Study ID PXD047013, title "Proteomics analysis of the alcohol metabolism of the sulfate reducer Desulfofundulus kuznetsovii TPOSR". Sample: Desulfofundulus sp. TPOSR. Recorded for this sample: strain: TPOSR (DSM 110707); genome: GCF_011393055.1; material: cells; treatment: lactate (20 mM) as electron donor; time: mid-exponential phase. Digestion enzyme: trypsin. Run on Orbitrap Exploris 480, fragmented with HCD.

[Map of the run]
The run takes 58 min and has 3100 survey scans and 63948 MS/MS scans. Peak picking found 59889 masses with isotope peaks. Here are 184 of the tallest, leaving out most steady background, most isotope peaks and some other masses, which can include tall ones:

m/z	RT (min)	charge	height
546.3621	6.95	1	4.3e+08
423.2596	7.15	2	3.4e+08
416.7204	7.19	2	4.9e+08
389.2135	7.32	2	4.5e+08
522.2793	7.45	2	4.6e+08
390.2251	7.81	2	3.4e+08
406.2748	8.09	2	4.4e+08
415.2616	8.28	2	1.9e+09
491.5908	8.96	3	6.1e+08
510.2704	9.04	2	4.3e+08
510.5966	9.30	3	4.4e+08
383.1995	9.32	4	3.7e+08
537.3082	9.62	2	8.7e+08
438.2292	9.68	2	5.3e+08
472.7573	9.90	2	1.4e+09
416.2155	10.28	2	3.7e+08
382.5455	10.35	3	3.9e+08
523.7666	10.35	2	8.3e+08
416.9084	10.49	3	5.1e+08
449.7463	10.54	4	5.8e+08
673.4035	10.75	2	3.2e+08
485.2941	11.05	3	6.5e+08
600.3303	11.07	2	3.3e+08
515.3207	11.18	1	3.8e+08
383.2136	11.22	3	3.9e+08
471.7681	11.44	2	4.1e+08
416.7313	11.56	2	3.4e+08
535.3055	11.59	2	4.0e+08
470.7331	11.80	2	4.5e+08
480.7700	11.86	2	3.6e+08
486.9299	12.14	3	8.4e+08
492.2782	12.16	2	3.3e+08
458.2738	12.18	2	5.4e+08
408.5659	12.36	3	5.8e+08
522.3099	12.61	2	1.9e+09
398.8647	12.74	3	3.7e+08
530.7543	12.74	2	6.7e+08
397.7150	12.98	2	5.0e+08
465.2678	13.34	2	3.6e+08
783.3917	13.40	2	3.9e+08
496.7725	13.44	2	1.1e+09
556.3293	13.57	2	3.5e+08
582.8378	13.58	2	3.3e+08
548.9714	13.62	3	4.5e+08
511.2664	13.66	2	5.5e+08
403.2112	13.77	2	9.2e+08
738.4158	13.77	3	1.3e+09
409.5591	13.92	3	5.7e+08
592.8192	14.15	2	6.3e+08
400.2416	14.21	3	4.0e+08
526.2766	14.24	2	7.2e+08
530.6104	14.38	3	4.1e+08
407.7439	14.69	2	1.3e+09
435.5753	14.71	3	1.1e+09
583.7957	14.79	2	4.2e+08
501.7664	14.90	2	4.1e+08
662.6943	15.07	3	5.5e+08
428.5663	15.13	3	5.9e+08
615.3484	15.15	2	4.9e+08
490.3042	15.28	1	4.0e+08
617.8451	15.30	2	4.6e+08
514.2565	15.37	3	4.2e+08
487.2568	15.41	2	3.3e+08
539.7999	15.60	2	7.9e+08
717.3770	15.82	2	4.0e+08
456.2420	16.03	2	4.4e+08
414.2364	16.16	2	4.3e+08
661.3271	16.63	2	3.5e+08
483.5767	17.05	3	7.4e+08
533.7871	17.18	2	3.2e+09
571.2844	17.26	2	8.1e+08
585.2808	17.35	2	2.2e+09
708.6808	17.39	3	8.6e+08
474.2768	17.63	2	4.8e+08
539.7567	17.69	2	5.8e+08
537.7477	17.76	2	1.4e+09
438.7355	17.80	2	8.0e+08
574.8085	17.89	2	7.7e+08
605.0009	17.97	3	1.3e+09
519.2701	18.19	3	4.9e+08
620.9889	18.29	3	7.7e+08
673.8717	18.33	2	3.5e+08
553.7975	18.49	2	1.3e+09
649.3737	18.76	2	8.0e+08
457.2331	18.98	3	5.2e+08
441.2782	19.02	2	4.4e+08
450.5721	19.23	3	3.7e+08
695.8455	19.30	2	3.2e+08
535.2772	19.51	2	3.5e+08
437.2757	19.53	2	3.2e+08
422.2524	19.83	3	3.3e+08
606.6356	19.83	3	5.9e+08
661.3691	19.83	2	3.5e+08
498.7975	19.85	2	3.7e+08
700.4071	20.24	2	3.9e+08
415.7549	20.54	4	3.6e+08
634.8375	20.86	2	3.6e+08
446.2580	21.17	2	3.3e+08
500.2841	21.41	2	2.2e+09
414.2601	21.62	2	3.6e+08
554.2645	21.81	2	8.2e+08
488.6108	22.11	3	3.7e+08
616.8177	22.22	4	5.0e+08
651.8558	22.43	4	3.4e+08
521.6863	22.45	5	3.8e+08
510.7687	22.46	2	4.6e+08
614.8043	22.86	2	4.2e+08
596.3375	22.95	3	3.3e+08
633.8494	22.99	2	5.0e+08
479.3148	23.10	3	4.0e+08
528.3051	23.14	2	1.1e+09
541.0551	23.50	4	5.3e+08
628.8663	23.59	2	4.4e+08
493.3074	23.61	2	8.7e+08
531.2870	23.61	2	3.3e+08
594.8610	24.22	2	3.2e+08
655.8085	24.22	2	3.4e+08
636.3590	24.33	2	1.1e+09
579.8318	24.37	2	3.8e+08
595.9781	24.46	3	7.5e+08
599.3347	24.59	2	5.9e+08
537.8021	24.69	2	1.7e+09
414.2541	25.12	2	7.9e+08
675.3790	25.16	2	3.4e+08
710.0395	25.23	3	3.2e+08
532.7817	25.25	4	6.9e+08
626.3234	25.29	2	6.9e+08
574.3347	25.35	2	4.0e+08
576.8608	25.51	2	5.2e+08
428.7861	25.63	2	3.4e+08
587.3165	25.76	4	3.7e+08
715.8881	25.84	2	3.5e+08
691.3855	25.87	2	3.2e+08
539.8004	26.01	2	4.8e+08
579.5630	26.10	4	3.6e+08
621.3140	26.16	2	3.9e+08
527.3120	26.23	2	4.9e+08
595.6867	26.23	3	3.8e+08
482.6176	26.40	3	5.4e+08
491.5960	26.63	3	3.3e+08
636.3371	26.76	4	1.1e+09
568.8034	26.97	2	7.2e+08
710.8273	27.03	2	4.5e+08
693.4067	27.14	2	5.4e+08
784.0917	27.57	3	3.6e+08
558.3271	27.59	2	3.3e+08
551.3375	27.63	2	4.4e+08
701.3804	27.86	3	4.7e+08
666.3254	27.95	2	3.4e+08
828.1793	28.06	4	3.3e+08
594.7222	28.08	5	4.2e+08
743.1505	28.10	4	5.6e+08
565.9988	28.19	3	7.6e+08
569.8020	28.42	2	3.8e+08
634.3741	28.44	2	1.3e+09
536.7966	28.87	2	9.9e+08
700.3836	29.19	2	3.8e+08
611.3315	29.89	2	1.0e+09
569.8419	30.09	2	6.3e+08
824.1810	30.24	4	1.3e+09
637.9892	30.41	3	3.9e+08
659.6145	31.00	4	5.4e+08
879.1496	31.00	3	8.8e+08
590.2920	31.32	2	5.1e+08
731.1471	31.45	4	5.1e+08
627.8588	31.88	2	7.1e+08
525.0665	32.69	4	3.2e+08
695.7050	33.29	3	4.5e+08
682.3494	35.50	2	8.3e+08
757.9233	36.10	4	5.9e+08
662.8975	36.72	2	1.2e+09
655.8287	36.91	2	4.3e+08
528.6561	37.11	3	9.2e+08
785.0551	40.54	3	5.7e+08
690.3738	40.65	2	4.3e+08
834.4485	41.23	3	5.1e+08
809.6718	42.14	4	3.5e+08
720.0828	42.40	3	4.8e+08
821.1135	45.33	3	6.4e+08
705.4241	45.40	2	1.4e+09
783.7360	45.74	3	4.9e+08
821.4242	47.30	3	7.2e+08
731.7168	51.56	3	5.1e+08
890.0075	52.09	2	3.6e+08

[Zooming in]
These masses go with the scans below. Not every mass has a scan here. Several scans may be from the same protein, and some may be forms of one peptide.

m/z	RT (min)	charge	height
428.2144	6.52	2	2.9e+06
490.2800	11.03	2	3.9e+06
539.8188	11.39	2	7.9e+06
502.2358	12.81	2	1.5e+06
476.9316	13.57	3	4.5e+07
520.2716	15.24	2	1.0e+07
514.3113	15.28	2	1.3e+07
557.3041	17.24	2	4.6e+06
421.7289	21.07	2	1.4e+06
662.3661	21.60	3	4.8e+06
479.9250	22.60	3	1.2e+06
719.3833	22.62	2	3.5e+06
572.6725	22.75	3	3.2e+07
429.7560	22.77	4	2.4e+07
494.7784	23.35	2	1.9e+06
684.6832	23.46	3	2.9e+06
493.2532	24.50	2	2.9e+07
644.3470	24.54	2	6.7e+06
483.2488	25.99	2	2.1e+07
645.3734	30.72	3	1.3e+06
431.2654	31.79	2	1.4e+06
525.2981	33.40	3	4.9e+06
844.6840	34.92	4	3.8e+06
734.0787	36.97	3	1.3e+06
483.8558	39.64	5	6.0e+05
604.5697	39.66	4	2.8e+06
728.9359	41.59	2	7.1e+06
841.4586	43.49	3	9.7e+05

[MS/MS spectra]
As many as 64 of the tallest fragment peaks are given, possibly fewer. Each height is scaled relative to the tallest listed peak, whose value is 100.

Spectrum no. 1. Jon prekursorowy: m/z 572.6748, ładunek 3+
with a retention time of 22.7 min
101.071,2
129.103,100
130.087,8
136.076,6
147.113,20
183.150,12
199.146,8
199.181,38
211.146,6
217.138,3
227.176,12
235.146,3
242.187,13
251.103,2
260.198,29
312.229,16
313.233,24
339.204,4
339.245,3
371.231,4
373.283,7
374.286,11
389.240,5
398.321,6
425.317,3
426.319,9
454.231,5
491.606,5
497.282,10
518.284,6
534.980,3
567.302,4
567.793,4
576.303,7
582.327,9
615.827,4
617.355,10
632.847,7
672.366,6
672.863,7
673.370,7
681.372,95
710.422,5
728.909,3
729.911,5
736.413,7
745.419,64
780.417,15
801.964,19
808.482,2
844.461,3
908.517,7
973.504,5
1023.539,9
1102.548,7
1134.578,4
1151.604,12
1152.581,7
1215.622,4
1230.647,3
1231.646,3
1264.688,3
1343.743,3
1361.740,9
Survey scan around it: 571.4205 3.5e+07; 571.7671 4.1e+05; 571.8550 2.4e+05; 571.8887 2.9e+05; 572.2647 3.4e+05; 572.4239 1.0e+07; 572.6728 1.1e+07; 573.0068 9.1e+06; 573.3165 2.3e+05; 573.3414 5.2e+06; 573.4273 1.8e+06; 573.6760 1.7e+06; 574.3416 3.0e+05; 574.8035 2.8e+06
Peptide: ILKPIQDKYVEELK
Reliability: 0.99
Other possibilities: -
Protein: TRAP-type C4-dicarboxylate transport system, substrate-binding protein (SAMN02745219_00230, A0A1M6APT6, Desulfofundulus thermosubterraneus)
Peak annotations: 147.113 y(1), 260.198 y(2), 389.240 y(3), 518.284 y(4), 617.355 y(5), 780.417 y(6), 908.517 y(7), 1023.539 y(8), 1151.604 y(9), 576.303 y(9)++, 1264.688 y(10), 632.847 y(10)++, 1361.740 y(11), 681.372 y(11)++, 745.419 y(12)++, 497.282 y(12)+++, 801.964 y(13)++, 534.980 y(13)+++, 227.176 b(2), 728.909 b(12)++, 129.103 y(1)-H2O, 130.087 y(1)-NH3, 242.187 y(2)-H2O, 371.231 y(3)-H2O, 1134.578 y(9)-NH3, 567.302 y(9)-H2O++, 567.793 y(9)-NH3++, 672.366 y(11)-H2O++, 672.863 y(11)-NH3++, 736.413 y(12)-H2O++, 199.181 a(2), 183.150 int. PI-CO, 211.146 int. PI, 339.204 int. PIQ, 454.231 int. PIQD, 582.327 int. PIQDK, 101.071 imm Q, 136.076 imm Y, 673.370 y(11)-NH3++ iso1

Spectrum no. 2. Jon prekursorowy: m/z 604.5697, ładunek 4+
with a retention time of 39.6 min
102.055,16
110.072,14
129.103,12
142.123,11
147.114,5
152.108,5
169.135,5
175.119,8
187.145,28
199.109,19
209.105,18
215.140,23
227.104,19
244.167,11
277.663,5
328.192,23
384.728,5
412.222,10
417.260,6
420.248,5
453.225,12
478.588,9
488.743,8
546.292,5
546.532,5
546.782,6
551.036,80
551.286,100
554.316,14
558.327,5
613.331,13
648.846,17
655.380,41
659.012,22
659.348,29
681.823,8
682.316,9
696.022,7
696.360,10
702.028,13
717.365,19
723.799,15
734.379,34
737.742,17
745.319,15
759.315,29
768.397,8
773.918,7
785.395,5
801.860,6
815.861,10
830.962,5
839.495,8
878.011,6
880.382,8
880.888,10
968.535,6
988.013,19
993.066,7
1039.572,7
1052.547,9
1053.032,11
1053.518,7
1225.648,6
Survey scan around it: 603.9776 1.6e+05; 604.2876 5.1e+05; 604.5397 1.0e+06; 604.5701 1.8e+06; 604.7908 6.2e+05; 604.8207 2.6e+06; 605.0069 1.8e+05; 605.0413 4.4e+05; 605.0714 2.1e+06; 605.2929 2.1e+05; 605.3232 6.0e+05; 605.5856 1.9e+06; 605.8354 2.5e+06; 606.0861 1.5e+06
Peptide: LTPEGEELLHAWAEAITHNKR
Reliability: 0.99
Other possibilities: -
Protein: Transcriptional regulator, PadR family (SAMN02745219_02394, A0A1M6IQ05, Desulfofundulus thermosubterraneus)
Peak annotations: 175.119 y(1), 152.108 y(2)++, 417.260 y(3), 554.316 y(4), 277.663 y(4)++, 655.380 y(5), 328.192 y(5)++, 384.728 y(6)++, 839.495 y(7), 420.248 y(7)++, 968.535 y(8), 1039.572 y(9), 1225.648 y(10), 613.331 y(10)++, 648.846 y(11)++, 717.365 y(12)++, 478.588 y(12)+++, 773.918 y(13)++, 988.013 y(17)++, 659.012 y(17)+++, 1052.547 y(18)++, 702.028 y(18)+++, 734.379 y(19)+++, 551.036 y(19)++++, 215.140 b(2), 551.286 b(10)-H2O++, 187.145 a(2), 199.109 int. TP, 209.105 int. HA, 227.104 int. PE, 102.055 imm E, 110.072 imm H, 659.348 y(17)+++ iso1

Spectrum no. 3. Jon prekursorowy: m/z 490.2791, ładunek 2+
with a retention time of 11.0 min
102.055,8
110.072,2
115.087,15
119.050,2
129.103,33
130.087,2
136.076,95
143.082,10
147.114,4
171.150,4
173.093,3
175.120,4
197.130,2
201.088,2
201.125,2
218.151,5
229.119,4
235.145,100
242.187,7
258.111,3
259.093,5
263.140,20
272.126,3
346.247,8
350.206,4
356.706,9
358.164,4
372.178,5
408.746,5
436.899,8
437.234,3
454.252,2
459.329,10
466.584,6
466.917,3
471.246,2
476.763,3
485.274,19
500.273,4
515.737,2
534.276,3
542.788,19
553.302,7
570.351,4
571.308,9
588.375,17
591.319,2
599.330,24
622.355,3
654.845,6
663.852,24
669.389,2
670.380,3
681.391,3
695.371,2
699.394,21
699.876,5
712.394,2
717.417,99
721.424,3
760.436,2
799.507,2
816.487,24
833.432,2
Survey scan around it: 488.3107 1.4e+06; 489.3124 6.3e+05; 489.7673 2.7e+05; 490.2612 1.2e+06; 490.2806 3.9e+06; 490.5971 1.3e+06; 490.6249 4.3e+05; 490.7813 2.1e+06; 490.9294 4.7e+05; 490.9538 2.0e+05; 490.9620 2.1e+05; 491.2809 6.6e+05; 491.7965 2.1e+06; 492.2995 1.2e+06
Peptide: YVEELKAK
Reliability: 0.99
Other possibilities: -
Protein: TRAP-type C4-dicarboxylate transport system, substrate-binding protein (SAMN02745219_00230, A0A1M6APT6, Desulfofundulus thermosubterraneus)
Peak annotations: 147.114 y(1), 218.151 y(2), 346.247 y(3), 459.329 y(4), 588.375 y(5), 717.417 y(6), 816.487 y(7), 408.746 y(7)++, 263.140 b(2), 129.103 y(1)-H2O, 130.087 y(1)-NH3, 201.125 y(2)-NH3, 350.206 y(6)-H2O++, 235.145 a(2), 229.119 int. VE, 242.187 int. LK, 259.093 int. EE, 358.164 int. VEE, 372.178 int. EEL, 471.246 int. VEEL, 500.273 int. EELK, 102.055 imm E, 136.076 imm Y

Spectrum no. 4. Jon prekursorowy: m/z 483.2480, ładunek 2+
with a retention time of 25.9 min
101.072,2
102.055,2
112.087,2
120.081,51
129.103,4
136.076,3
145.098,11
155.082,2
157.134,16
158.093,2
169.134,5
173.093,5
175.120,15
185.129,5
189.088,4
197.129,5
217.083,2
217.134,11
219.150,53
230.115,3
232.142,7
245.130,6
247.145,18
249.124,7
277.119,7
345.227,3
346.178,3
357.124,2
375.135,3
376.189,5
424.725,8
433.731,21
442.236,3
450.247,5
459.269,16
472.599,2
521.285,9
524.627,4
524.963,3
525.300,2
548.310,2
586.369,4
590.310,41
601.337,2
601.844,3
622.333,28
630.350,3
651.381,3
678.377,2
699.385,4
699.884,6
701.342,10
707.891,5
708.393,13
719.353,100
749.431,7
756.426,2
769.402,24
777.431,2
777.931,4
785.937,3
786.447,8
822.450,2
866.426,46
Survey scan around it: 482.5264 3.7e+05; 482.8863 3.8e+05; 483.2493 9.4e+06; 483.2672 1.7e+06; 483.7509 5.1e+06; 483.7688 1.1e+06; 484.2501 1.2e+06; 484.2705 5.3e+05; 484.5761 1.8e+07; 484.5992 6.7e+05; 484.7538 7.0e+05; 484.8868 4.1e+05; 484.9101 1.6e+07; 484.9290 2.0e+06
Peptide: VFEMNIGR
Reliability: 0.99
Other possibilities: -
Protein: NADPH-dependent 2,4-dienoyl-CoA reductase, sulfur reductase (SAMN02745219_03268, A0A1M6LXL7, Desulfofundulus thermosubterraneus)
Peak annotations: 175.120 y(1), 232.142 y(2), 345.227 y(3), 459.269 y(4), 590.310 y(5), 719.353 y(6), 866.426 y(7), 247.145 b(2), 376.189 b(3), 158.093 y(1)-NH3, 701.342 y(6)-H2O, 219.150 a(2), 249.124 int. FE-CO, 277.119 int. FE, 357.124 int. EMN-H2O, 375.135 int. EMN, 102.055 imm E, 112.087 imm R-NH3, 120.081 imm F

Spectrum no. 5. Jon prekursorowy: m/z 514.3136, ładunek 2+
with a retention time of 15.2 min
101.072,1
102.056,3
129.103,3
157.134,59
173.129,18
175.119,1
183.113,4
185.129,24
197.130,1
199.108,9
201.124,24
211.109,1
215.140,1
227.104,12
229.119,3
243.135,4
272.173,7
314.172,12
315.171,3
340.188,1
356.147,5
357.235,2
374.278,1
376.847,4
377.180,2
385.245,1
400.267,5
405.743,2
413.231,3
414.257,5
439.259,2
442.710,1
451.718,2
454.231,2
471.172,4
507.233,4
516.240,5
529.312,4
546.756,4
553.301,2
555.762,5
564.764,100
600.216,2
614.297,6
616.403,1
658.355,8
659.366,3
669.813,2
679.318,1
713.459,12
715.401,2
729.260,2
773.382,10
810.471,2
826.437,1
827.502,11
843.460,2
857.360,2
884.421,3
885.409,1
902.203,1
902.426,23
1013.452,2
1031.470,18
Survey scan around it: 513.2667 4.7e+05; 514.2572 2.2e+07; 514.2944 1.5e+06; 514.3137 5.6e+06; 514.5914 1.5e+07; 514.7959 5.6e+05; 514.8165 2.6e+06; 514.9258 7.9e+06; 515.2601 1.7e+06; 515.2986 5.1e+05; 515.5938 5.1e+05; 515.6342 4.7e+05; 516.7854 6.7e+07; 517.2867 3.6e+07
Peptide: SINPLEVKK
Reliability: 0.99
Other possibilities: -
Protein: NADPH-dependent 2,4-dienoyl-CoA reductase, sulfur reductase (SAMN02745219_03268, A0A1M6LXL7, Desulfofundulus thermosubterraneus)
Peak annotations: 374.278 y(3), 616.403 y(5), 713.459 y(6), 357.235 y(6)++, 827.502 y(7), 414.257 y(7)++, 201.124 b(2), 315.171 b(3), 129.103 y(1)-H2O, 810.471 y(7)-NH3, 405.743 y(7)-NH3++, 183.113 b(2)-H2O, 173.129 a(2), 102.056 imm E
Apparently also in the isolation window: AIEVPEEDEEKPR, charge 3, m/z 514.26; its peaks: 175.119 y(1), 185.129 b(2), 272.173 y(2), 314.172 b(3), 400.267 y(3), 529.312 y(4), 658.355 y(5), 773.382 y(6), 902.426 y(7), 1031.470 y(8)

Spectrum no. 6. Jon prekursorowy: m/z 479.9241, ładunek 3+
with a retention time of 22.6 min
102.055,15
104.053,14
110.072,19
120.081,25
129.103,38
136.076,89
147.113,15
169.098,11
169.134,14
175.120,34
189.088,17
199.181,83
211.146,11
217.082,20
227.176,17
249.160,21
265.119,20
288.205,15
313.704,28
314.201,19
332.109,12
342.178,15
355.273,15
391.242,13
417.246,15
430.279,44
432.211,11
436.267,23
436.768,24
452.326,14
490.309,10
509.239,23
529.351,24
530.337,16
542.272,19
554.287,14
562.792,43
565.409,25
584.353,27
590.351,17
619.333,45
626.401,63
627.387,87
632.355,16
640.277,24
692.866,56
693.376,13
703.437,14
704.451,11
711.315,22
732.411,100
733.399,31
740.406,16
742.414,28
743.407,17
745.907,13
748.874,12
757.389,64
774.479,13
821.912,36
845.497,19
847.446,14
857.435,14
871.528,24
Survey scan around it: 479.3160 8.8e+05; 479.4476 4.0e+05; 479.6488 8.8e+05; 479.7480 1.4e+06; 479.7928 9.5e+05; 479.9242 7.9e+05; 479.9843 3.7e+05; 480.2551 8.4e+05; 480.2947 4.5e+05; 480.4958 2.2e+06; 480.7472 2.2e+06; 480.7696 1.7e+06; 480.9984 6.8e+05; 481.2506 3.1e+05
Peptide: HEELMATPVGVVR
Reliability: 0.99
Other possibilities: -
Protein: NADPH-dependent 2,4-dienoyl-CoA reductase, sulfur reductase (SAMN02745219_03268, A0A1M6LXL7, Desulfofundulus thermosubterraneus)
Peak annotations: 175.120 y(1), 430.279 y(4), 529.351 y(5), 626.401 y(6), 313.704 y(6)++, 509.239 b(4), 640.277 b(5), 711.315 b(6), 102.055 imm E, 104.053 imm M, 110.072 imm H
Apparently also in the isolation window: KILPIPAIEVSKK, charge 3, m/z 479.31; its peaks: 147.113 y(1), 355.273 b(3), 452.326 b(4), 565.409 b(5), 590.351 y(5), 703.437 y(6), 774.479 y(7), 871.528 y(8)

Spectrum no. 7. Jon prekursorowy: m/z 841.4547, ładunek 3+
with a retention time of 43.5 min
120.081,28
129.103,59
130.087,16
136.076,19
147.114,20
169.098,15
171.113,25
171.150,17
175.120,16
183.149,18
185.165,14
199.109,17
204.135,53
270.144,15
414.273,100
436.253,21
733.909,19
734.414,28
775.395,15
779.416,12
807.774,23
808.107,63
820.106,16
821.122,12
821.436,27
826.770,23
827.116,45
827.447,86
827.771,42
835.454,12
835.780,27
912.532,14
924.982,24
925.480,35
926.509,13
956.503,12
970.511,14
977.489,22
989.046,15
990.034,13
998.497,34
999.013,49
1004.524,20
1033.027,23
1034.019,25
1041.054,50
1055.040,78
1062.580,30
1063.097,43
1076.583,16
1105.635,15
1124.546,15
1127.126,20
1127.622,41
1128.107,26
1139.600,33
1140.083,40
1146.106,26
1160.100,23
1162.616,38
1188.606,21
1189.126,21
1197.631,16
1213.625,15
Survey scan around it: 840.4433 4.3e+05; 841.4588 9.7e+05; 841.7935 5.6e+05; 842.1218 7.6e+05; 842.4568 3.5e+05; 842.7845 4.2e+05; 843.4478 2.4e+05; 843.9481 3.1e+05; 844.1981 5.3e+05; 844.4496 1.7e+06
Peptide: TPAEFNEVRLPYPNVVFIPLGK, carrying a sodium ion in place of a proton (+21.982 Da) at an undetermined site
Reliability: 0.40
Other possibilities: -
Protein: NADPH-dependent 2,4-dienoyl-CoA reductase, sulfur reductase (SAMN02745219_03268, A0A1M6LXL7, Desulfofundulus thermosubterraneus), if the peptide is right
Peak annotations: 147.114 y(1), 204.135 y(2), 414.273 y(4), 989.046 y(17)++, 1062.580 y(18)++, 1127.126 y(19)++, 1162.616 y(20)++, 199.109 b(2), 270.144 b(3), 924.982 b(16)++, 998.497 b(17)++, 1055.040 b(18)++, 1160.100 b(20)++, 1188.606 b(21)++, 129.103 y(1)-H2O, 130.087 y(1)-NH3, 171.113 a(2), 835.454 precursor-H2O+++, 835.780 precursor-NH3+++, 120.081 imm F, 136.076 imm Y, 925.480 b(16)++ iso1, 1127.622 y(19)++ iso1

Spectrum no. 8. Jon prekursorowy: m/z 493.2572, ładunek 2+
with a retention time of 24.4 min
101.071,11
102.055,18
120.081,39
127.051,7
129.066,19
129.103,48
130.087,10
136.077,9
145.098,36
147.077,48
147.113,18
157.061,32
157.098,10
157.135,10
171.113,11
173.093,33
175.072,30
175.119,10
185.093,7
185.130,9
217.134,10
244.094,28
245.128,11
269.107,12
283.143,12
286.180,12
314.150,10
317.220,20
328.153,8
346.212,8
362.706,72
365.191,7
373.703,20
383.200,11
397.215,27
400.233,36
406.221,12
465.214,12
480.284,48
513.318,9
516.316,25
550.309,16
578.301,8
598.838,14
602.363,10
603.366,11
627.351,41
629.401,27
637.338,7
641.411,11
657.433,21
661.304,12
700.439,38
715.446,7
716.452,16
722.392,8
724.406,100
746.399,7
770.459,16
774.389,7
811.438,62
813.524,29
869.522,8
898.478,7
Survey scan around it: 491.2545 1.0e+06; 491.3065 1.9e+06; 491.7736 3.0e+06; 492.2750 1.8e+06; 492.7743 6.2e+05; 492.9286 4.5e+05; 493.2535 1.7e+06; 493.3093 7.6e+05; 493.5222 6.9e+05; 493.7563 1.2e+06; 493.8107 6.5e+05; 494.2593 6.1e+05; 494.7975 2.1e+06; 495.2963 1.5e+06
Peptide: SSSPFYGLK
Reliability: 0.99
Other possibilities: -
Protein: MinD superfamily P-loop ATPase, contains an inserted ferredoxin domain (SAMN02745219_02246, A0A1M6I8J5, Desulfofundulus thermosubterraneus)
Peak annotations: 147.113 y(1), 317.220 y(3), 480.284 y(4), 627.351 y(5), 724.406 y(6), 362.706 y(6)++, 811.438 y(7), 406.221 y(7)++, 898.478 y(8), 175.072 b(2), 129.103 y(1)-H2O, 130.087 y(1)-NH3, 397.215 y(7)-H2O++, 157.061 b(2)-H2O, 244.094 b(3)-H2O, 147.077 a(2), 157.098 int. SP-CO, 171.113 int. GL, 185.093 int. SP, 217.134 int. PF-CO, 245.128 int. PF, 465.214 int. PFYG, 578.301 int. PFYGL, 120.081 imm F, 136.077 imm Y
Apparently also in the isolation window: TALALGLAQK, charge 2, m/z 493.31; its peaks: 173.093 b(2), 286.180 b(3), 346.212 y(3), 516.316 y(5), 629.401 y(6), 700.439 y(7), 813.524 y(8)

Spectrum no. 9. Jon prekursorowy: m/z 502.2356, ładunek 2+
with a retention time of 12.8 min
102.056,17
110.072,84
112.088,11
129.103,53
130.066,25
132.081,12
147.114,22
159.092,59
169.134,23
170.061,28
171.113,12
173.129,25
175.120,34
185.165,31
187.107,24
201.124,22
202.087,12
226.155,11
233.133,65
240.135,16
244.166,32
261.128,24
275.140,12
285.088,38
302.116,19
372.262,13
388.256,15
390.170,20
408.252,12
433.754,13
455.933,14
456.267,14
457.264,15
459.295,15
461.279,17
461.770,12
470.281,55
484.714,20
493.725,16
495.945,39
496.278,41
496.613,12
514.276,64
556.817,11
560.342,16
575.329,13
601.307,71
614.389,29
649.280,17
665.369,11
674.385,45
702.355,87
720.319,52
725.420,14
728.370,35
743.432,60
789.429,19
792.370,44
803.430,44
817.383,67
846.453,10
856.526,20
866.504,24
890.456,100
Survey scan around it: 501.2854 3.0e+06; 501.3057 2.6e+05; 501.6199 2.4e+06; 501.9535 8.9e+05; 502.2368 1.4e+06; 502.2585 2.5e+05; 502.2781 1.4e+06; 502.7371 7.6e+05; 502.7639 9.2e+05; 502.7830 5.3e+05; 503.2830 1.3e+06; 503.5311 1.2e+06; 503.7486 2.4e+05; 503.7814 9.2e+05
Peptide: WDTSGGGPAR
Reliability: 0.99
Other possibilities: -
Protein: Transcriptional regulator, PadR family (SAMN02745219_02394, A0A1M6IQ05, Desulfofundulus thermosubterraneus)
Peak annotations: 175.120 y(1), 514.276 y(6), 601.307 y(7), 702.355 y(8), 817.383 y(9), 302.116 b(2), 493.725 precursor-NH3++, 112.088 imm R-NH3, 159.092 imm W

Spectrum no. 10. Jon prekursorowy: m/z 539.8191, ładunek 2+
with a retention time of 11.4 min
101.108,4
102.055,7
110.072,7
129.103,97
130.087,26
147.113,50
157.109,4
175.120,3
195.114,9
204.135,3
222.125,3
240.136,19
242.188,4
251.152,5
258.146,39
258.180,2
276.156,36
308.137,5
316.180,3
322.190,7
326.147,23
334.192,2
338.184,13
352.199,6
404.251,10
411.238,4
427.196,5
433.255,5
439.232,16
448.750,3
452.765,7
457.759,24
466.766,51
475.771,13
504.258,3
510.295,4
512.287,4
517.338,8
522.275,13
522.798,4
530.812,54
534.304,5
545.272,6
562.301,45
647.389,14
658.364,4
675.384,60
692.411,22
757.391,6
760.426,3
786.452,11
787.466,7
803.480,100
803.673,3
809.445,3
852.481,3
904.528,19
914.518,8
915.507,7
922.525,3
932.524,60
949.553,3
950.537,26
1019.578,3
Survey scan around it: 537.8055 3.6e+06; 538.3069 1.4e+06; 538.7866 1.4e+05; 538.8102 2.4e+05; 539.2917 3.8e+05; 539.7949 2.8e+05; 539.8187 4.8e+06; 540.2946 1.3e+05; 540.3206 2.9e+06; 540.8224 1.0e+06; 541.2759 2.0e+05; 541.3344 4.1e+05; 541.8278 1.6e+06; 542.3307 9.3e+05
Peptide: RLYELKEK
Reliability: 0.99
Other possibilities: -
Protein: TRAP-type C4-dicarboxylate transport system, substrate-binding protein (SAMN02745219_00230, A0A1M6APT6, Desulfofundulus thermosubterraneus)
Peak annotations: 147.113 y(1), 276.156 y(2), 404.251 y(3), 517.338 y(4), 809.445 y(6), 922.525 y(7), 433.255 b(3), 562.301 b(4), 675.384 b(5), 803.480 b(6), 932.524 b(7), 466.766 b(7)++, 129.103 y(1)-H2O, 130.087 y(1)-NH3, 258.146 y(2)-H2O, 452.765 y(7)-H2O++, 545.272 b(4)-NH3, 658.364 b(5)-NH3, 786.452 b(6)-NH3, 914.518 b(7)-H2O, 457.759 b(7)-H2O++, 534.304 a(4), 647.389 a(5), 904.528 a(7), 530.812 precursor-H2O++, 242.188 int. LK, 101.108 imm K, 102.055 imm E

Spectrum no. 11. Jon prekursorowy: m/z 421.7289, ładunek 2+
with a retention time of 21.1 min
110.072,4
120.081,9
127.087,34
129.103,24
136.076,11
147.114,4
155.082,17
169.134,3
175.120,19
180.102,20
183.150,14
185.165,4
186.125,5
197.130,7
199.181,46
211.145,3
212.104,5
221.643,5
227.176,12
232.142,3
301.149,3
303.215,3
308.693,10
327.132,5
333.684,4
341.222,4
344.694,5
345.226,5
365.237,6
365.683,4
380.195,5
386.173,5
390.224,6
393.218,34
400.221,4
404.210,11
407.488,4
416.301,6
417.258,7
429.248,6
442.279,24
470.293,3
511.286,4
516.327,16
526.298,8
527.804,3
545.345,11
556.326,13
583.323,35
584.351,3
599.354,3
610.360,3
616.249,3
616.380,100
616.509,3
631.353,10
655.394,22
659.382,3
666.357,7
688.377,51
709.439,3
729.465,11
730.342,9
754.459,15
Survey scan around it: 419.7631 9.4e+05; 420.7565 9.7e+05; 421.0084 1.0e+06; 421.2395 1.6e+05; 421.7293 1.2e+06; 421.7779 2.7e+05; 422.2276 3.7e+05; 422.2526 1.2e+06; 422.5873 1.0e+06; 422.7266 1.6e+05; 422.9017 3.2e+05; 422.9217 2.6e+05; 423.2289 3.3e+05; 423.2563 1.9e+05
Peptide: GPGDVNKR
Reliability: 0.99
Other possibilities: -
Protein: NADPH-dependent 2,4-dienoyl-CoA reductase, sulfur reductase (SAMN02745219_03268, A0A1M6LXL7, Desulfofundulus thermosubterraneus)
Peak annotations: 175.120 y(1), 303.215 y(2), 417.258 y(3), 516.327 y(4), 631.353 y(5), 688.377 y(6), 344.694 y(6)++, 393.218 y(7)++, 155.082 b(2), 212.104 b(3), 327.132 b(4), 127.087 a(2)

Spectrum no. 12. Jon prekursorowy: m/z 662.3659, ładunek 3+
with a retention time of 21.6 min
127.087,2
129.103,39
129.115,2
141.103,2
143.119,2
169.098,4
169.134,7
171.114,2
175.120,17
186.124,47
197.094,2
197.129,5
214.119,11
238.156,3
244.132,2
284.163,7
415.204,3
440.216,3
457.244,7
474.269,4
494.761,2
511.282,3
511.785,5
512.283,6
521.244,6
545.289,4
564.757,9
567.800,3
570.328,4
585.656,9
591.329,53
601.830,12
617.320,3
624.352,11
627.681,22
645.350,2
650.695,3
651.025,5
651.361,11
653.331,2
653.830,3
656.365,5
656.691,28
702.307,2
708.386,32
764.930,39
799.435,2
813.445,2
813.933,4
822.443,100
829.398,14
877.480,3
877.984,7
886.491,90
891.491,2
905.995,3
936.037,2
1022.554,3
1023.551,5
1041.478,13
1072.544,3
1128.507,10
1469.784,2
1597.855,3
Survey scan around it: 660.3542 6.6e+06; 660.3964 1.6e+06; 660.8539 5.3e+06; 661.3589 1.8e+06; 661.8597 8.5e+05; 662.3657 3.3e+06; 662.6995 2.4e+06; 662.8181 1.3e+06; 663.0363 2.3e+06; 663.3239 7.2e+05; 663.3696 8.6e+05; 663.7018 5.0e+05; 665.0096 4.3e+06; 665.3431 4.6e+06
Peptide: NVKDINVLTGTRAEAIDR
Reliability: 0.99
Other possibilities: -
Protein: NADPH-dependent 2,4-dienoyl-CoA reductase, sulfur reductase (SAMN02745219_03268, A0A1M6LXL7, Desulfofundulus thermosubterraneus)
Peak annotations: 175.120 y(1), 474.269 y(4), 494.761 y(9)++, 545.289 y(10)++, 601.830 y(11)++, 651.361 y(12)++, 708.386 y(13)++, 764.930 y(14)++, 822.443 y(15)++, 886.491 y(16)++, 591.329 y(16)+++, 624.352 y(17)+++, 214.119 b(2), 457.244 b(4), 570.328 b(5), 905.995 b(17)++, 1072.544 y(10)-NH3, 813.445 y(15)-H2O++, 813.933 y(15)-NH3++, 877.480 y(16)-H2O++, 877.984 y(16)-NH3++, 197.094 b(2)-NH3, 440.216 b(4)-NH3, 186.124 a(2), 656.691 precursor-NH3+++, 244.132 int. KD, 129.115 imm R

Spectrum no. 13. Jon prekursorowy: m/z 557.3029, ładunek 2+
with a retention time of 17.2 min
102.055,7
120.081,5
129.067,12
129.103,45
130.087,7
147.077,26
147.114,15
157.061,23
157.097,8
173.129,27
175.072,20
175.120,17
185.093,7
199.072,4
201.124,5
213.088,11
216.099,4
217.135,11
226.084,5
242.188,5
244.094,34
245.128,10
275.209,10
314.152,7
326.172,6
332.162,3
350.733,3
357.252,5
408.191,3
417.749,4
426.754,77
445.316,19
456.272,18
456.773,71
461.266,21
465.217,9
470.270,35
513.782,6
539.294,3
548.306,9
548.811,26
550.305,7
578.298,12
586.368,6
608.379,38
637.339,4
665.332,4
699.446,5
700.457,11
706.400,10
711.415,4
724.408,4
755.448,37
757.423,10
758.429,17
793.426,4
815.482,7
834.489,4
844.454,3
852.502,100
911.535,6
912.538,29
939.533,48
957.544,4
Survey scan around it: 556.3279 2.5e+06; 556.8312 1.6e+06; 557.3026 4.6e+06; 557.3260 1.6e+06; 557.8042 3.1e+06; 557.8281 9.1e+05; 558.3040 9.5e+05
Against scan 8, this peptide measures about 128.09 Da heavier. The peaks in common include scan 8's b(2) and y(1). Shifted by that mass, divided by the ion's charge: that scan's y(3) to 445.316 (y(4) here), y(4) to 608.379 (y(5) here), y(5) to 755.448 (y(6) here), y(6) to 852.502 (y(7) here), y(6)++ to 426.754 (y(7)++ here).
Peptide: SSSPFYGLKK
Reliability: 0.99
Other possibilities: -
Protein: MinD superfamily P-loop ATPase, contains an inserted ferredoxin domain (SAMN02745219_02246, A0A1M6I8J5, Desulfofundulus thermosubterraneus)
Peak annotations: 147.114 y(1), 275.209 y(2), 445.316 y(4), 608.379 y(5), 755.448 y(6), 852.502 y(7), 426.754 y(7)++, 939.533 y(8), 470.270 y(8)++, 513.782 y(9)++, 175.072 b(2), 129.103 y(1)-H2O, 130.087 y(1)-NH3, 461.266 y(8)-H2O++, 157.061 b(2)-H2O, 244.094 b(3)-H2O, 147.077 a(2), 157.097 int. SP-CO, 185.093 int. SP, 217.135 int. PF-CO, 242.188 int. LK, 245.128 int. PF, 314.152 int. SPF-H2O, 332.162 int. SPF, 408.191 int. PFY, 465.217 int. PFYG, 578.298 int. PFYGL, 706.400 int. PFYGLK, 120.081 imm F

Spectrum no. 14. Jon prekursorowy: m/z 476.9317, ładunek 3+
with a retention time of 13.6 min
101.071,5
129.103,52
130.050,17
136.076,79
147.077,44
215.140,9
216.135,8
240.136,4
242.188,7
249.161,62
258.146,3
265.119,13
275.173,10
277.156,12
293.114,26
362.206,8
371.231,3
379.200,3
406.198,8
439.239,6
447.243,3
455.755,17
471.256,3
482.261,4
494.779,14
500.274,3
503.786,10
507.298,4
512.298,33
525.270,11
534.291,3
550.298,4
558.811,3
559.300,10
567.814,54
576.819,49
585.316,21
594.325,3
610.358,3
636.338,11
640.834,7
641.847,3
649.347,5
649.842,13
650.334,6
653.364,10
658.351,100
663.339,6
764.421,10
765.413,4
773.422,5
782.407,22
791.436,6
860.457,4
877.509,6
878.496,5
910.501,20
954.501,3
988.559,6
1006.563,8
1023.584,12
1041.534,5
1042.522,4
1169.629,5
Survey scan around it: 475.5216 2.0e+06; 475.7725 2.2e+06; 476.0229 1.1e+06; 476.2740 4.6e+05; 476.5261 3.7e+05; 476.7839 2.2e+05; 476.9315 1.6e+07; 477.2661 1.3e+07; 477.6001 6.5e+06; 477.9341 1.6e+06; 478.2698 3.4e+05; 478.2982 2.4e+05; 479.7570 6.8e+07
Peptide: LYELKEKYSKQ
Reliability: 0.99
Other possibilities: -
Protein: TRAP-type C4-dicarboxylate transport system, substrate-binding protein (SAMN02745219_00230, A0A1M6APT6, Desulfofundulus thermosubterraneus)
Peak annotations: 147.077 y(1), 275.173 y(2), 362.206 y(3), 525.270 y(4), 653.364 y(5), 782.407 y(6), 910.501 y(7), 455.755 y(7)++, 1023.584 y(8), 512.298 y(8)++, 576.819 y(9)++, 658.351 y(10)++, 439.239 y(10)+++, 277.156 b(2), 406.198 b(3), 534.291 b(8)++, 130.050 y(1)-NH3, 258.146 y(2)-NH3, 636.338 y(5)-NH3, 447.243 y(7)-NH3++, 1006.563 y(8)-NH3, 503.786 y(8)-NH3++, 567.814 y(9)-H2O++, 649.347 y(10)-H2O++, 649.842 y(10)-NH3++, 249.161 a(2), 471.256 precursor-NH3+++, 216.135 int. SK, 242.188 int. LK, 265.119 int. YE-CO, 293.114 int. YE, 371.231 int. ELK, 379.200 int. KYS, 500.274 int. ELKE, 507.298 int. KYSK, 101.071 imm Q, 136.076 imm Y

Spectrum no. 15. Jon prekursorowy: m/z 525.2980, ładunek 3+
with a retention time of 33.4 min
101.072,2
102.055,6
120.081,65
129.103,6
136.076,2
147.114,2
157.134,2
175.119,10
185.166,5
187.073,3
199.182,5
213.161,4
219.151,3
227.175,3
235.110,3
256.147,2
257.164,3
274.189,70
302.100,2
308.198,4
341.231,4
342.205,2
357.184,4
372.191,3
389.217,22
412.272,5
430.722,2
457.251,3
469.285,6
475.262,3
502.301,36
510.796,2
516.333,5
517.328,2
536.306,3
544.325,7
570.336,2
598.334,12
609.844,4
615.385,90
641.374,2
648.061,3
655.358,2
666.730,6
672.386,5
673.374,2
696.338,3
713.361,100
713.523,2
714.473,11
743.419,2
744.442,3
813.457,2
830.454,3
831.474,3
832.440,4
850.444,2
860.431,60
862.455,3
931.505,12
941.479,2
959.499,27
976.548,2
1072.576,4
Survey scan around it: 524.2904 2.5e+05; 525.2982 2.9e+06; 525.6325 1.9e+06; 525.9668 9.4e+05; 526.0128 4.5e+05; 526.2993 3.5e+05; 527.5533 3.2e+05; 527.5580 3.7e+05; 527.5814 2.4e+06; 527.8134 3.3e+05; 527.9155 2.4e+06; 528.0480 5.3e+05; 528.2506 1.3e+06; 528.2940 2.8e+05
Peptide: RLAAGEDFVLLDVR
Reliability: 0.99
Other possibilities: -
Protein: NADPH-dependent 2,4-dienoyl-CoA reductase, sulfur reductase (SAMN02745219_03268, A0A1M6LXL7, Desulfofundulus thermosubterraneus)
Peak annotations: 175.119 y(1), 274.189 y(2), 389.217 y(3), 502.301 y(4), 615.385 y(5), 308.198 y(5)++, 976.548 y(8), 341.231 b(3), 412.272 b(4), 469.285 b(5), 598.334 b(6), 713.361 b(7), 357.184 b(7)++, 860.431 b(8), 430.722 b(8)++, 959.499 b(9), 1072.576 b(10), 257.164 y(2)-NH3, 372.191 y(3)-NH3, 696.338 b(7)-NH3, 570.336 a(6), 832.440 a(8), 931.505 a(9), 185.166 int. VL-CO, 187.073 int. GE, 199.182 int. LL-CO, 213.161 int. VL, 227.175 int. LL, 302.100 int. GED, 342.205 int. LLD, 102.055 imm E, 120.081 imm F

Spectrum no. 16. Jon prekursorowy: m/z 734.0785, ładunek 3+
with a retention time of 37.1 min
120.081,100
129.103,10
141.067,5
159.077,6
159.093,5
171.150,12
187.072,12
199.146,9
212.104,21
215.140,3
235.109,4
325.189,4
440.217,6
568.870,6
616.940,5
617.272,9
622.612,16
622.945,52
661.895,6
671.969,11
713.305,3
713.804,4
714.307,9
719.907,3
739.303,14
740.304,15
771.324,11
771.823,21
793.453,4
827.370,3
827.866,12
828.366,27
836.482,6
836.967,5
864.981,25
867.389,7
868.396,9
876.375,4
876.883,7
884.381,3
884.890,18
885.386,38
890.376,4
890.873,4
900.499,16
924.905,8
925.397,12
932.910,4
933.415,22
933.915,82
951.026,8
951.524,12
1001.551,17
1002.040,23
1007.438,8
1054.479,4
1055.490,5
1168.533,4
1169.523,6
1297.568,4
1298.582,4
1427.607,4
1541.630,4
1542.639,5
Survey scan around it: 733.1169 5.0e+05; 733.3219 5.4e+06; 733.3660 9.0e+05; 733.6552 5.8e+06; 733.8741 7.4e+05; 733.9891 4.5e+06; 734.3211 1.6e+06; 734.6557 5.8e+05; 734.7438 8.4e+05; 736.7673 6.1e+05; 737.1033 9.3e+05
Peptide: VVTTAGSFDADLVVVAAGVRPR
Reliability: 0.90
Other possibilities: -
Protein: NADPH-dependent 2,4-dienoyl-CoA reductase, sulfur reductase (SAMN02745219_03268, A0A1M6LXL7, Desulfofundulus thermosubterraneus)
Peak annotations: 568.870 y(11)++, 661.895 y(13)++, 864.981 y(17)++, 900.499 y(18)++, 951.026 y(19)++, 1001.551 y(20)++, 199.146 b(2), 171.150 a(2), 120.081 imm F, 951.524 y(19)++ iso1

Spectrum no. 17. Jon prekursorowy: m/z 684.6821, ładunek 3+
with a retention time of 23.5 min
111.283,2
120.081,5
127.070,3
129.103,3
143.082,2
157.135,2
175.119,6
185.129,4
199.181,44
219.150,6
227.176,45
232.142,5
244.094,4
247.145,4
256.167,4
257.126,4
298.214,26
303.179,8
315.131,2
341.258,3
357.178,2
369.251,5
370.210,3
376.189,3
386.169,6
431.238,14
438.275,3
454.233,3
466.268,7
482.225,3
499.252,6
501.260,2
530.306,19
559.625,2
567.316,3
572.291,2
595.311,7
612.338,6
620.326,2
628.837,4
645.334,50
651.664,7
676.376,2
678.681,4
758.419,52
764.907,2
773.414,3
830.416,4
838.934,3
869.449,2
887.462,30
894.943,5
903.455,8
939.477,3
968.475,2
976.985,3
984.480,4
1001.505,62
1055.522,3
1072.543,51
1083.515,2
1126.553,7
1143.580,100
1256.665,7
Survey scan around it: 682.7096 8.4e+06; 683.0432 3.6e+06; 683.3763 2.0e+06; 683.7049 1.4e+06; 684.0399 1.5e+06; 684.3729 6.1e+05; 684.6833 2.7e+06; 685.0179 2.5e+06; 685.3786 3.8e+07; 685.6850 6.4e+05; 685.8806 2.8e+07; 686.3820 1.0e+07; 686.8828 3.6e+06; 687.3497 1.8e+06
Relative to scan 4, the neutral mass is about 1086.54 Da heavier. The peaks in common include scan 4's b(2), b(3) and y(1).
Peptide: VFEMNIGRTGLSESEARR
Reliability: 0.90
Other possibilities: -
Protein: NADPH-dependent 2,4-dienoyl-CoA reductase, sulfur reductase (SAMN02745219_03268, A0A1M6LXL7, Desulfofundulus thermosubterraneus)
Peak annotations: 175.119 y(1), 773.414 y(14)++, 838.934 y(15)++, 559.625 y(15)+++, 903.455 y(16)++, 976.985 y(17)++, 651.664 y(17)+++, 247.145 b(2), 376.189 b(3), 939.477 b(17)++, 764.907 y(14)-NH3++, 830.416 y(15)-NH3++, 894.943 y(16)-NH3++, 968.475 y(17)-NH3++, 219.150 a(2), 678.681 precursor-H2O+++, 120.081 imm F
Apparently also in the isolation window: ILAANEIDVQAGR, charge 2, m/z 685.38; its peaks: 227.176 b(2), 232.142 y(2), 298.214 b(3), 303.179 y(3), 369.251 b(4), 431.238 y(4), 530.306 y(5), 612.338 b(6), 645.334 y(6), 758.419 y(7), 887.462 y(8), 1001.505 y(9), 1072.543 y(10), 1143.580 y(11), 1256.665 y(12)

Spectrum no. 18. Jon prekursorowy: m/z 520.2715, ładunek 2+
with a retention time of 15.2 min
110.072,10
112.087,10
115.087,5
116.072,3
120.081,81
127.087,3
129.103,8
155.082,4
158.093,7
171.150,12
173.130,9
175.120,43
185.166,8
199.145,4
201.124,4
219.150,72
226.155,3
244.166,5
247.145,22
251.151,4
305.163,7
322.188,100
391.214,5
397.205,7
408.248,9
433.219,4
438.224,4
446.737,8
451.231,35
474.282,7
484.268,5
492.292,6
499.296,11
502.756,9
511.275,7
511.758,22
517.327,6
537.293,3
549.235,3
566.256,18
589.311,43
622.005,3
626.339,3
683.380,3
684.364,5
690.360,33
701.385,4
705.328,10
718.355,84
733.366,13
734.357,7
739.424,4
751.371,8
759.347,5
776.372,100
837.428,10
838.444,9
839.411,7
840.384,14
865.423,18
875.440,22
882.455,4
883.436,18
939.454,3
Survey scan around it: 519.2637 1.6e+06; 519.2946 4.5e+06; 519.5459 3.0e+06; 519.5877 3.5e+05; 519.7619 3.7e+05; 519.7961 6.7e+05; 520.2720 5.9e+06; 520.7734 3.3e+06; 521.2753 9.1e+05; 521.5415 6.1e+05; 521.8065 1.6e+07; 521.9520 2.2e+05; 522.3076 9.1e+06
Peptide: FVARDEFR
Reliability: 0.99
Other possibilities: -
Protein: Uncharacterized protein (SAMN02745219_02005, A0A1M6HG52, Desulfofundulus thermosubterraneus)
Peak annotations: 175.120 y(1), 322.188 y(2), 451.231 y(3), 566.256 y(4), 397.205 y(6)++, 446.737 y(7)++, 247.145 b(2), 474.282 b(4), 589.311 b(5), 718.355 b(6), 865.423 b(7), 433.219 b(7)++, 158.093 y(1)-NH3, 305.163 y(2)-NH3, 549.235 y(4)-NH3, 705.328 y(5)-NH3, 776.372 y(6)-NH3, 875.440 y(7)-NH3, 438.224 y(7)-NH3++, 219.150 a(2), 690.360 a(6), 837.428 a(7), 511.758 precursor-NH3++, 112.087 imm R-NH3, 120.081 imm F

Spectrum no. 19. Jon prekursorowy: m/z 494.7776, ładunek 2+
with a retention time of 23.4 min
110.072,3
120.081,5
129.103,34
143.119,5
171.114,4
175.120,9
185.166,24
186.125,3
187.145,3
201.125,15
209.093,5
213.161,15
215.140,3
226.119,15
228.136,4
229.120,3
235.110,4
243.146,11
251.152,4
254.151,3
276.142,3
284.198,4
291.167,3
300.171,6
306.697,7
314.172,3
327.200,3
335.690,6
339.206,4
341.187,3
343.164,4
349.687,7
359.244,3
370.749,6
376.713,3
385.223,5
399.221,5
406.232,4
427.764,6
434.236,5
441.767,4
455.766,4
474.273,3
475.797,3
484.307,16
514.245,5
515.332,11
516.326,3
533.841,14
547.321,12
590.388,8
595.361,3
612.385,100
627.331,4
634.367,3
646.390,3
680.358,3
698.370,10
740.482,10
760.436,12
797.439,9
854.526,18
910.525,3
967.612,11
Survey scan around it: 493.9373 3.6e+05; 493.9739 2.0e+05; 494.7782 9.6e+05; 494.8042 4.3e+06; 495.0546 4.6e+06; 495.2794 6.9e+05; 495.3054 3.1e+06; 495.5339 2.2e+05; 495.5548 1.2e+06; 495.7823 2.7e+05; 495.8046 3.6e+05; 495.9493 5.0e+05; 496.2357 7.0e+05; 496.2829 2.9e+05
Peptide: DINVLTGTR
Reliability: 0.90
Other possibilities: -
Protein: NADPH-dependent 2,4-dienoyl-CoA reductase, sulfur reductase (SAMN02745219_03268, A0A1M6LXL7, Desulfofundulus thermosubterraneus)
Peak annotations: 175.120 y(1), 434.236 y(4), 547.321 y(5), 646.390 y(6), 760.436 y(7), 229.120 b(2), 343.164 b(3), 201.125 a(2)
Apparently also in the isolation window: M[+15.9949]KHTLAVLVLNKPGVLAR, charge 4, m/z 494.81; its peaks: 359.244 y(3), 514.245 b(4), 515.332 y(5), 612.385 y(6), 627.331 b(5), 698.370 b(6), 740.482 y(7), 797.439 b(7), 854.526 y(8), 910.525 b(8), 967.612 y(9)

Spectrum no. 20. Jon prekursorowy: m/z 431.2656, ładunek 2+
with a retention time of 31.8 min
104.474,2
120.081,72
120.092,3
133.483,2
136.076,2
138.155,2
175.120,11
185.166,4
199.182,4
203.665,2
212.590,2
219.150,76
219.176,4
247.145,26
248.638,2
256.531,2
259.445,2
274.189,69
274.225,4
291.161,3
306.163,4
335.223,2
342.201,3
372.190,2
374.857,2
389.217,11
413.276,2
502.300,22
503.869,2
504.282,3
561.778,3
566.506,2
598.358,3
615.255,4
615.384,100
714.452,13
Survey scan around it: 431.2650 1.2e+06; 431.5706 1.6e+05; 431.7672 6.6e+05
Relative to scan 15, the neutral mass is about 712.36 Da lighter. The peaks in common include scan 15's y(1), y(2), y(3), y(4) and y(5). Moved by the same mass: that scan's b(9) to 247.145 (b(2) here).
Peptide: FVLLDVR
Reliability: 0.99
Other possibilities: -
Protein: NADPH-dependent 2,4-dienoyl-CoA reductase, sulfur reductase (SAMN02745219_03268, A0A1M6LXL7, Desulfofundulus thermosubterraneus)
Peak annotations: 175.120 y(1), 274.189 y(2), 389.217 y(3), 502.300 y(4), 615.384 y(5), 714.452 y(6), 247.145 b(2), 372.190 y(3)-NH3, 598.358 y(5)-NH3, 219.150 a(2), 342.201 int. LLD, 120.081 imm F

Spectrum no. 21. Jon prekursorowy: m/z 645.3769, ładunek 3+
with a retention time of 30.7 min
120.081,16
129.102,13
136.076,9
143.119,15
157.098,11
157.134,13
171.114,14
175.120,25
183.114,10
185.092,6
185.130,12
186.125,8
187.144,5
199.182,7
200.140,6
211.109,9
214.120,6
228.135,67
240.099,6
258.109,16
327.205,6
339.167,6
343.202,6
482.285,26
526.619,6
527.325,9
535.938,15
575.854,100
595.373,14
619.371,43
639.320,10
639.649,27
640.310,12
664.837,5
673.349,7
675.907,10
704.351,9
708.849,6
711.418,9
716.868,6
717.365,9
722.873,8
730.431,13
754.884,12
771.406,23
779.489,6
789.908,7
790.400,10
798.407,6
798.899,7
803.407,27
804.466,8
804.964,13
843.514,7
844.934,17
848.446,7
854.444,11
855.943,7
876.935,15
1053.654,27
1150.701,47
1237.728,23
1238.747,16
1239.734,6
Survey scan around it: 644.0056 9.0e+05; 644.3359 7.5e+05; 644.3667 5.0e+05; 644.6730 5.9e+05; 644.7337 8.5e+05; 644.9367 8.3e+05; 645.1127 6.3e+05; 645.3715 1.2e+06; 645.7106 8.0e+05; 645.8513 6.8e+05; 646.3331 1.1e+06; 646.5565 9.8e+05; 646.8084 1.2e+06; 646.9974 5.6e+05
Peptide: LNVGEAISPPLIQAVKER
Reliability: 0.99
Other possibilities: -
Protein: MinD superfamily P-loop ATPase, contains an inserted ferredoxin domain (SAMN02745219_02245, A0A1M6I8J6, Desulfofundulus thermosubterraneus)
Peak annotations: 175.120 y(1), 730.431 y(6), 843.514 y(7), 1053.654 y(9), 527.325 y(9)++, 1150.701 y(10), 575.854 y(10)++, 1237.728 y(11), 619.371 y(11)++, 675.907 y(12)++, 711.418 y(13)++, 804.466 y(15)++, 228.135 b(2), 327.205 b(3), 211.109 b(2)-NH3, 200.140 a(2), 129.102 int. VG-CO, 143.119 int. AV-CO, 157.098 int. VG, 157.134 int. AI-CO, 171.114 int. AV, 185.092 int. SP, 185.130 int. AI, 186.125 int. NV-CO, 214.120 int. NV, 240.099 int. GEA-H2O, 258.109 int. GEA, 804.964 y(15)++ iso1

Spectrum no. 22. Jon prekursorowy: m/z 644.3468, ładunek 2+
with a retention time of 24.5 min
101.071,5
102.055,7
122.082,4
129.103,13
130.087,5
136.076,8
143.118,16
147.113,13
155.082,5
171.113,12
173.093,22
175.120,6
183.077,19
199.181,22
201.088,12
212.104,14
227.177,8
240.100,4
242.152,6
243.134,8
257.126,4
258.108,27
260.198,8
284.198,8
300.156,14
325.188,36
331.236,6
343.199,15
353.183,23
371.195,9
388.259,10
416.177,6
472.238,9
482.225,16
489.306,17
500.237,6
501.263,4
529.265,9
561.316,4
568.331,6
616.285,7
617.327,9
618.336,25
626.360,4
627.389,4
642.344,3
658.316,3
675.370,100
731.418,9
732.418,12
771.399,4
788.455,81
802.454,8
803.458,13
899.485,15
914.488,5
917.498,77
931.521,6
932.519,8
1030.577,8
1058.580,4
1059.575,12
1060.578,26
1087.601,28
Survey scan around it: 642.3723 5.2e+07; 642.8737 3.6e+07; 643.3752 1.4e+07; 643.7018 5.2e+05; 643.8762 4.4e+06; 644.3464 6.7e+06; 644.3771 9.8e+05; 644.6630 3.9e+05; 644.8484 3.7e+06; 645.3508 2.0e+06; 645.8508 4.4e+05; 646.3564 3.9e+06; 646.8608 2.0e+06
Peptide: EAGLELGETGAIK
Reliability: 0.99
Other possibilities: -
Protein: NADPH-dependent 2,4-dienoyl-CoA reductase, sulfur reductase (SAMN02745219_03268, A0A1M6LXL7, Desulfofundulus thermosubterraneus)
Peak annotations: 147.113 y(1), 260.198 y(2), 331.236 y(3), 388.259 y(4), 489.306 y(5), 675.370 y(7), 788.455 y(8), 917.498 y(9), 1030.577 y(10), 1087.601 y(11), 201.088 b(2), 258.108 b(3), 371.195 b(4), 500.237 b(5), 129.103 y(1)-H2O, 130.087 y(1)-NH3, 899.485 y(9)-H2O, 183.077 b(2)-H2O, 240.100 b(3)-H2O, 353.183 b(4)-H2O, 482.225 b(5)-H2O, 102.055 a(1), 173.093 a(2), 343.199 a(4), 143.118 int. GL-CO, 171.113 int. GL, 242.152 int. AGL, 243.134 int. LE, 300.156 int. GLE

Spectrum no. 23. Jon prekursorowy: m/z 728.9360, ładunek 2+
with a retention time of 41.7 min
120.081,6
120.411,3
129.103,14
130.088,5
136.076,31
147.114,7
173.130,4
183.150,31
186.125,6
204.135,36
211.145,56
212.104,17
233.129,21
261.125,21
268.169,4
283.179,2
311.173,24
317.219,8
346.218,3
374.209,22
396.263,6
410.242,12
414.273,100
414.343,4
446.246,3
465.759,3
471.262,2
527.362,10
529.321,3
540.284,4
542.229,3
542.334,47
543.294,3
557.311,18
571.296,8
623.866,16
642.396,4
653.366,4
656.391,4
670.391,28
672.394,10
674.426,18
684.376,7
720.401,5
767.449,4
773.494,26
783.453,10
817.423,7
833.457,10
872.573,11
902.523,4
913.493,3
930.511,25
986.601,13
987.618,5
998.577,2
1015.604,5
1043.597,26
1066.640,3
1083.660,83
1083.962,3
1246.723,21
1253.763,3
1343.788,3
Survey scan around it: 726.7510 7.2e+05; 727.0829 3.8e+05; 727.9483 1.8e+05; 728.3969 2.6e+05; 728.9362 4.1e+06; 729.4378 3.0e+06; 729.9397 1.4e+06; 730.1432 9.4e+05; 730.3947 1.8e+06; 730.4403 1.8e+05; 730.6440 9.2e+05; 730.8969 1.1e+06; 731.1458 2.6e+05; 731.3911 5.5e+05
Peptide: LPYPNVVFIPLGK
Reliability: 0.99
Other possibilities: -
Protein: NADPH-dependent 2,4-dienoyl-CoA reductase, sulfur reductase (SAMN02745219_03268, A0A1M6LXL7, Desulfofundulus thermosubterraneus)
Peak annotations: 147.114 y(1), 204.135 y(2), 317.219 y(3), 414.273 y(4), 527.362 y(5), 674.426 y(6), 773.494 y(7), 986.601 y(9), 1083.660 y(10), 542.334 y(10)++, 1246.723 y(11), 623.866 y(11)++, 1343.788 y(12), 672.394 y(12)++, 211.145 b(2), 374.209 b(3), 471.262 b(4), 684.376 b(6), 930.511 b(8), 1043.597 b(9), 129.103 y(1)-H2O, 130.088 y(1)-NH3, 186.125 y(2)-H2O, 396.263 y(4)-H2O, 1066.640 y(10)-NH3, 913.493 b(8)-NH3, 183.150 a(2), 346.218 a(3), 902.523 a(8), 1015.604 a(9), 212.104 int. PN, 233.129 int. PY-CO, 261.125 int. PY, 268.169 int. PLG, 311.173 int. PNV, 410.242 int. PNVV, 557.311 int. PNVVF, 670.391 int. PNVVFI, 120.081 imm F, 136.076 imm Y

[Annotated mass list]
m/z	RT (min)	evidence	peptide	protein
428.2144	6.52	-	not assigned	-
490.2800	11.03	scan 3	YVEELKAK	TRAP-type C4-dicarboxylate transport system, substrate-binding protein (A0A1M6APT6)
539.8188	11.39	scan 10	RLYELKEK	TRAP-type C4-dicarboxylate transport system, substrate-binding protein (A0A1M6APT6)
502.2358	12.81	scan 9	WDTSGGGPAR	Transcriptional regulator, PadR family (A0A1M6IQ05)
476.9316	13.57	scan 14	LYELKEKYSKQ	TRAP-type C4-dicarboxylate transport system, substrate-binding protein (A0A1M6APT6)
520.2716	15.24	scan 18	FVARDEFR	Uncharacterized protein (A0A1M6HG52)
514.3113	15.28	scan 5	SINPLEVKK	NADPH-dependent 2,4-dienoyl-CoA reductase, sulfur reductase (A0A1M6LXL7)
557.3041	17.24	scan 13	SSSPFYGLKK	MinD superfamily P-loop ATPase, contains an inserted ferredoxin domain (A0A1M6I8J5)
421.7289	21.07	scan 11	GPGDVNKR	NADPH-dependent 2,4-dienoyl-CoA reductase, sulfur reductase (A0A1M6LXL7)
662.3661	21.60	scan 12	NVKDINVLTGTRAEAIDR	NADPH-dependent 2,4-dienoyl-CoA reductase, sulfur reductase (A0A1M6LXL7)
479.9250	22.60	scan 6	HEELMATPVGVVR	NADPH-dependent 2,4-dienoyl-CoA reductase, sulfur reductase (A0A1M6LXL7)
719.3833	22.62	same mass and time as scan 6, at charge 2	HEELMATPVGVVR	NADPH-dependent 2,4-dienoyl-CoA reductase, sulfur reductase (A0A1M6LXL7)
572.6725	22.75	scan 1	ILKPIQDKYVEELK	TRAP-type C4-dicarboxylate transport system, substrate-binding protein (A0A1M6APT6)
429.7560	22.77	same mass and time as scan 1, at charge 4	ILKPIQDKYVEELK	TRAP-type C4-dicarboxylate transport system, substrate-binding protein (A0A1M6APT6)
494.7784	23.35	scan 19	DINVLTGTR	NADPH-dependent 2,4-dienoyl-CoA reductase, sulfur reductase (A0A1M6LXL7)
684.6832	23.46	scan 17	VFEMNIGRTGLSESEARR	NADPH-dependent 2,4-dienoyl-CoA reductase, sulfur reductase (A0A1M6LXL7)
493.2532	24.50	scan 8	SSSPFYGLK	MinD superfamily P-loop ATPase, contains an inserted ferredoxin domain (A0A1M6I8J5)
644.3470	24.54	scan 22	EAGLELGETGAIK	NADPH-dependent 2,4-dienoyl-CoA reductase, sulfur reductase (A0A1M6LXL7)
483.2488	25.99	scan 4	VFEMNIGR	NADPH-dependent 2,4-dienoyl-CoA reductase, sulfur reductase (A0A1M6LXL7)
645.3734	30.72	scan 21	LNVGEAISPPLIQAVKER	MinD superfamily P-loop ATPase, contains an inserted ferredoxin domain (A0A1M6I8J6)
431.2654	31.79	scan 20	FVLLDVR	NADPH-dependent 2,4-dienoyl-CoA reductase, sulfur reductase (A0A1M6LXL7)
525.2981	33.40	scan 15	RLAAGEDFVLLDVR	NADPH-dependent 2,4-dienoyl-CoA reductase, sulfur reductase (A0A1M6LXL7)
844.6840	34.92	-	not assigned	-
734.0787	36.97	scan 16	VVTTAGSFDADLVVVAAGVRPR	NADPH-dependent 2,4-dienoyl-CoA reductase, sulfur reductase (A0A1M6LXL7)
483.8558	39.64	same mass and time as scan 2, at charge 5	LTPEGEELLHAWAEAITHNKR	Transcriptional regulator, PadR family (A0A1M6IQ05)
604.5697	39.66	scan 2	LTPEGEELLHAWAEAITHNKR	Transcriptional regulator, PadR family (A0A1M6IQ05)
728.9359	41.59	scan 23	LPYPNVVFIPLGK	NADPH-dependent 2,4-dienoyl-CoA reductase, sulfur reductase (A0A1M6LXL7)
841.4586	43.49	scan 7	TPAEFNEVRLPYPNVVFIPLGK and a sodium ion in place of a proton (+21.982 Da), position not fixed by the fragments (only a guess)	NADPH-dependent 2,4-dienoyl-CoA reductase, sulfur reductase (A0A1M6LXL7), if the peptide is right

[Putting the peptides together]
- Scans 1, 3, 10 and 14: 4 peptides of TRAP-type C4-dicarboxylate transport system, substrate-binding protein (SAMN02745219_00230, A0A1M6APT6, Desulfofundulus thermosubterraneus). These scans cover residues 316-331 and 341-352 of its 352 residues.
- Scans 2 and 9: 2 peptides of Transcriptional regulator, PadR family (SAMN02745219_02394, A0A1M6IQ05, Desulfofundulus thermosubterraneus). These scans cover residues 79-88 and 93-113 of its 129 residues.
- Scans 4, 5, 6, 11, 12, 15, 16, 17, 19, 20, 22 and 23: 12 peptides of NADPH-dependent 2,4-dienoyl-CoA reductase, sulfur reductase (SAMN02745219_03268, A0A1M6LXL7, Desulfofundulus thermosubterraneus). These scans cover residues 60-72, 79-96, 238-259, 265-277, 344-361, 406-413, 465-487 and 497-509 of its 569 residues. Scan 7 may belong here too.
- Scans 8 and 13: 2 peptides of MinD superfamily P-loop ATPase, contains an inserted ferredoxin domain (SAMN02745219_02246, A0A1M6I8J5, Desulfofundulus thermosubterraneus). These scans cover residues 51-60 of its 288 residues.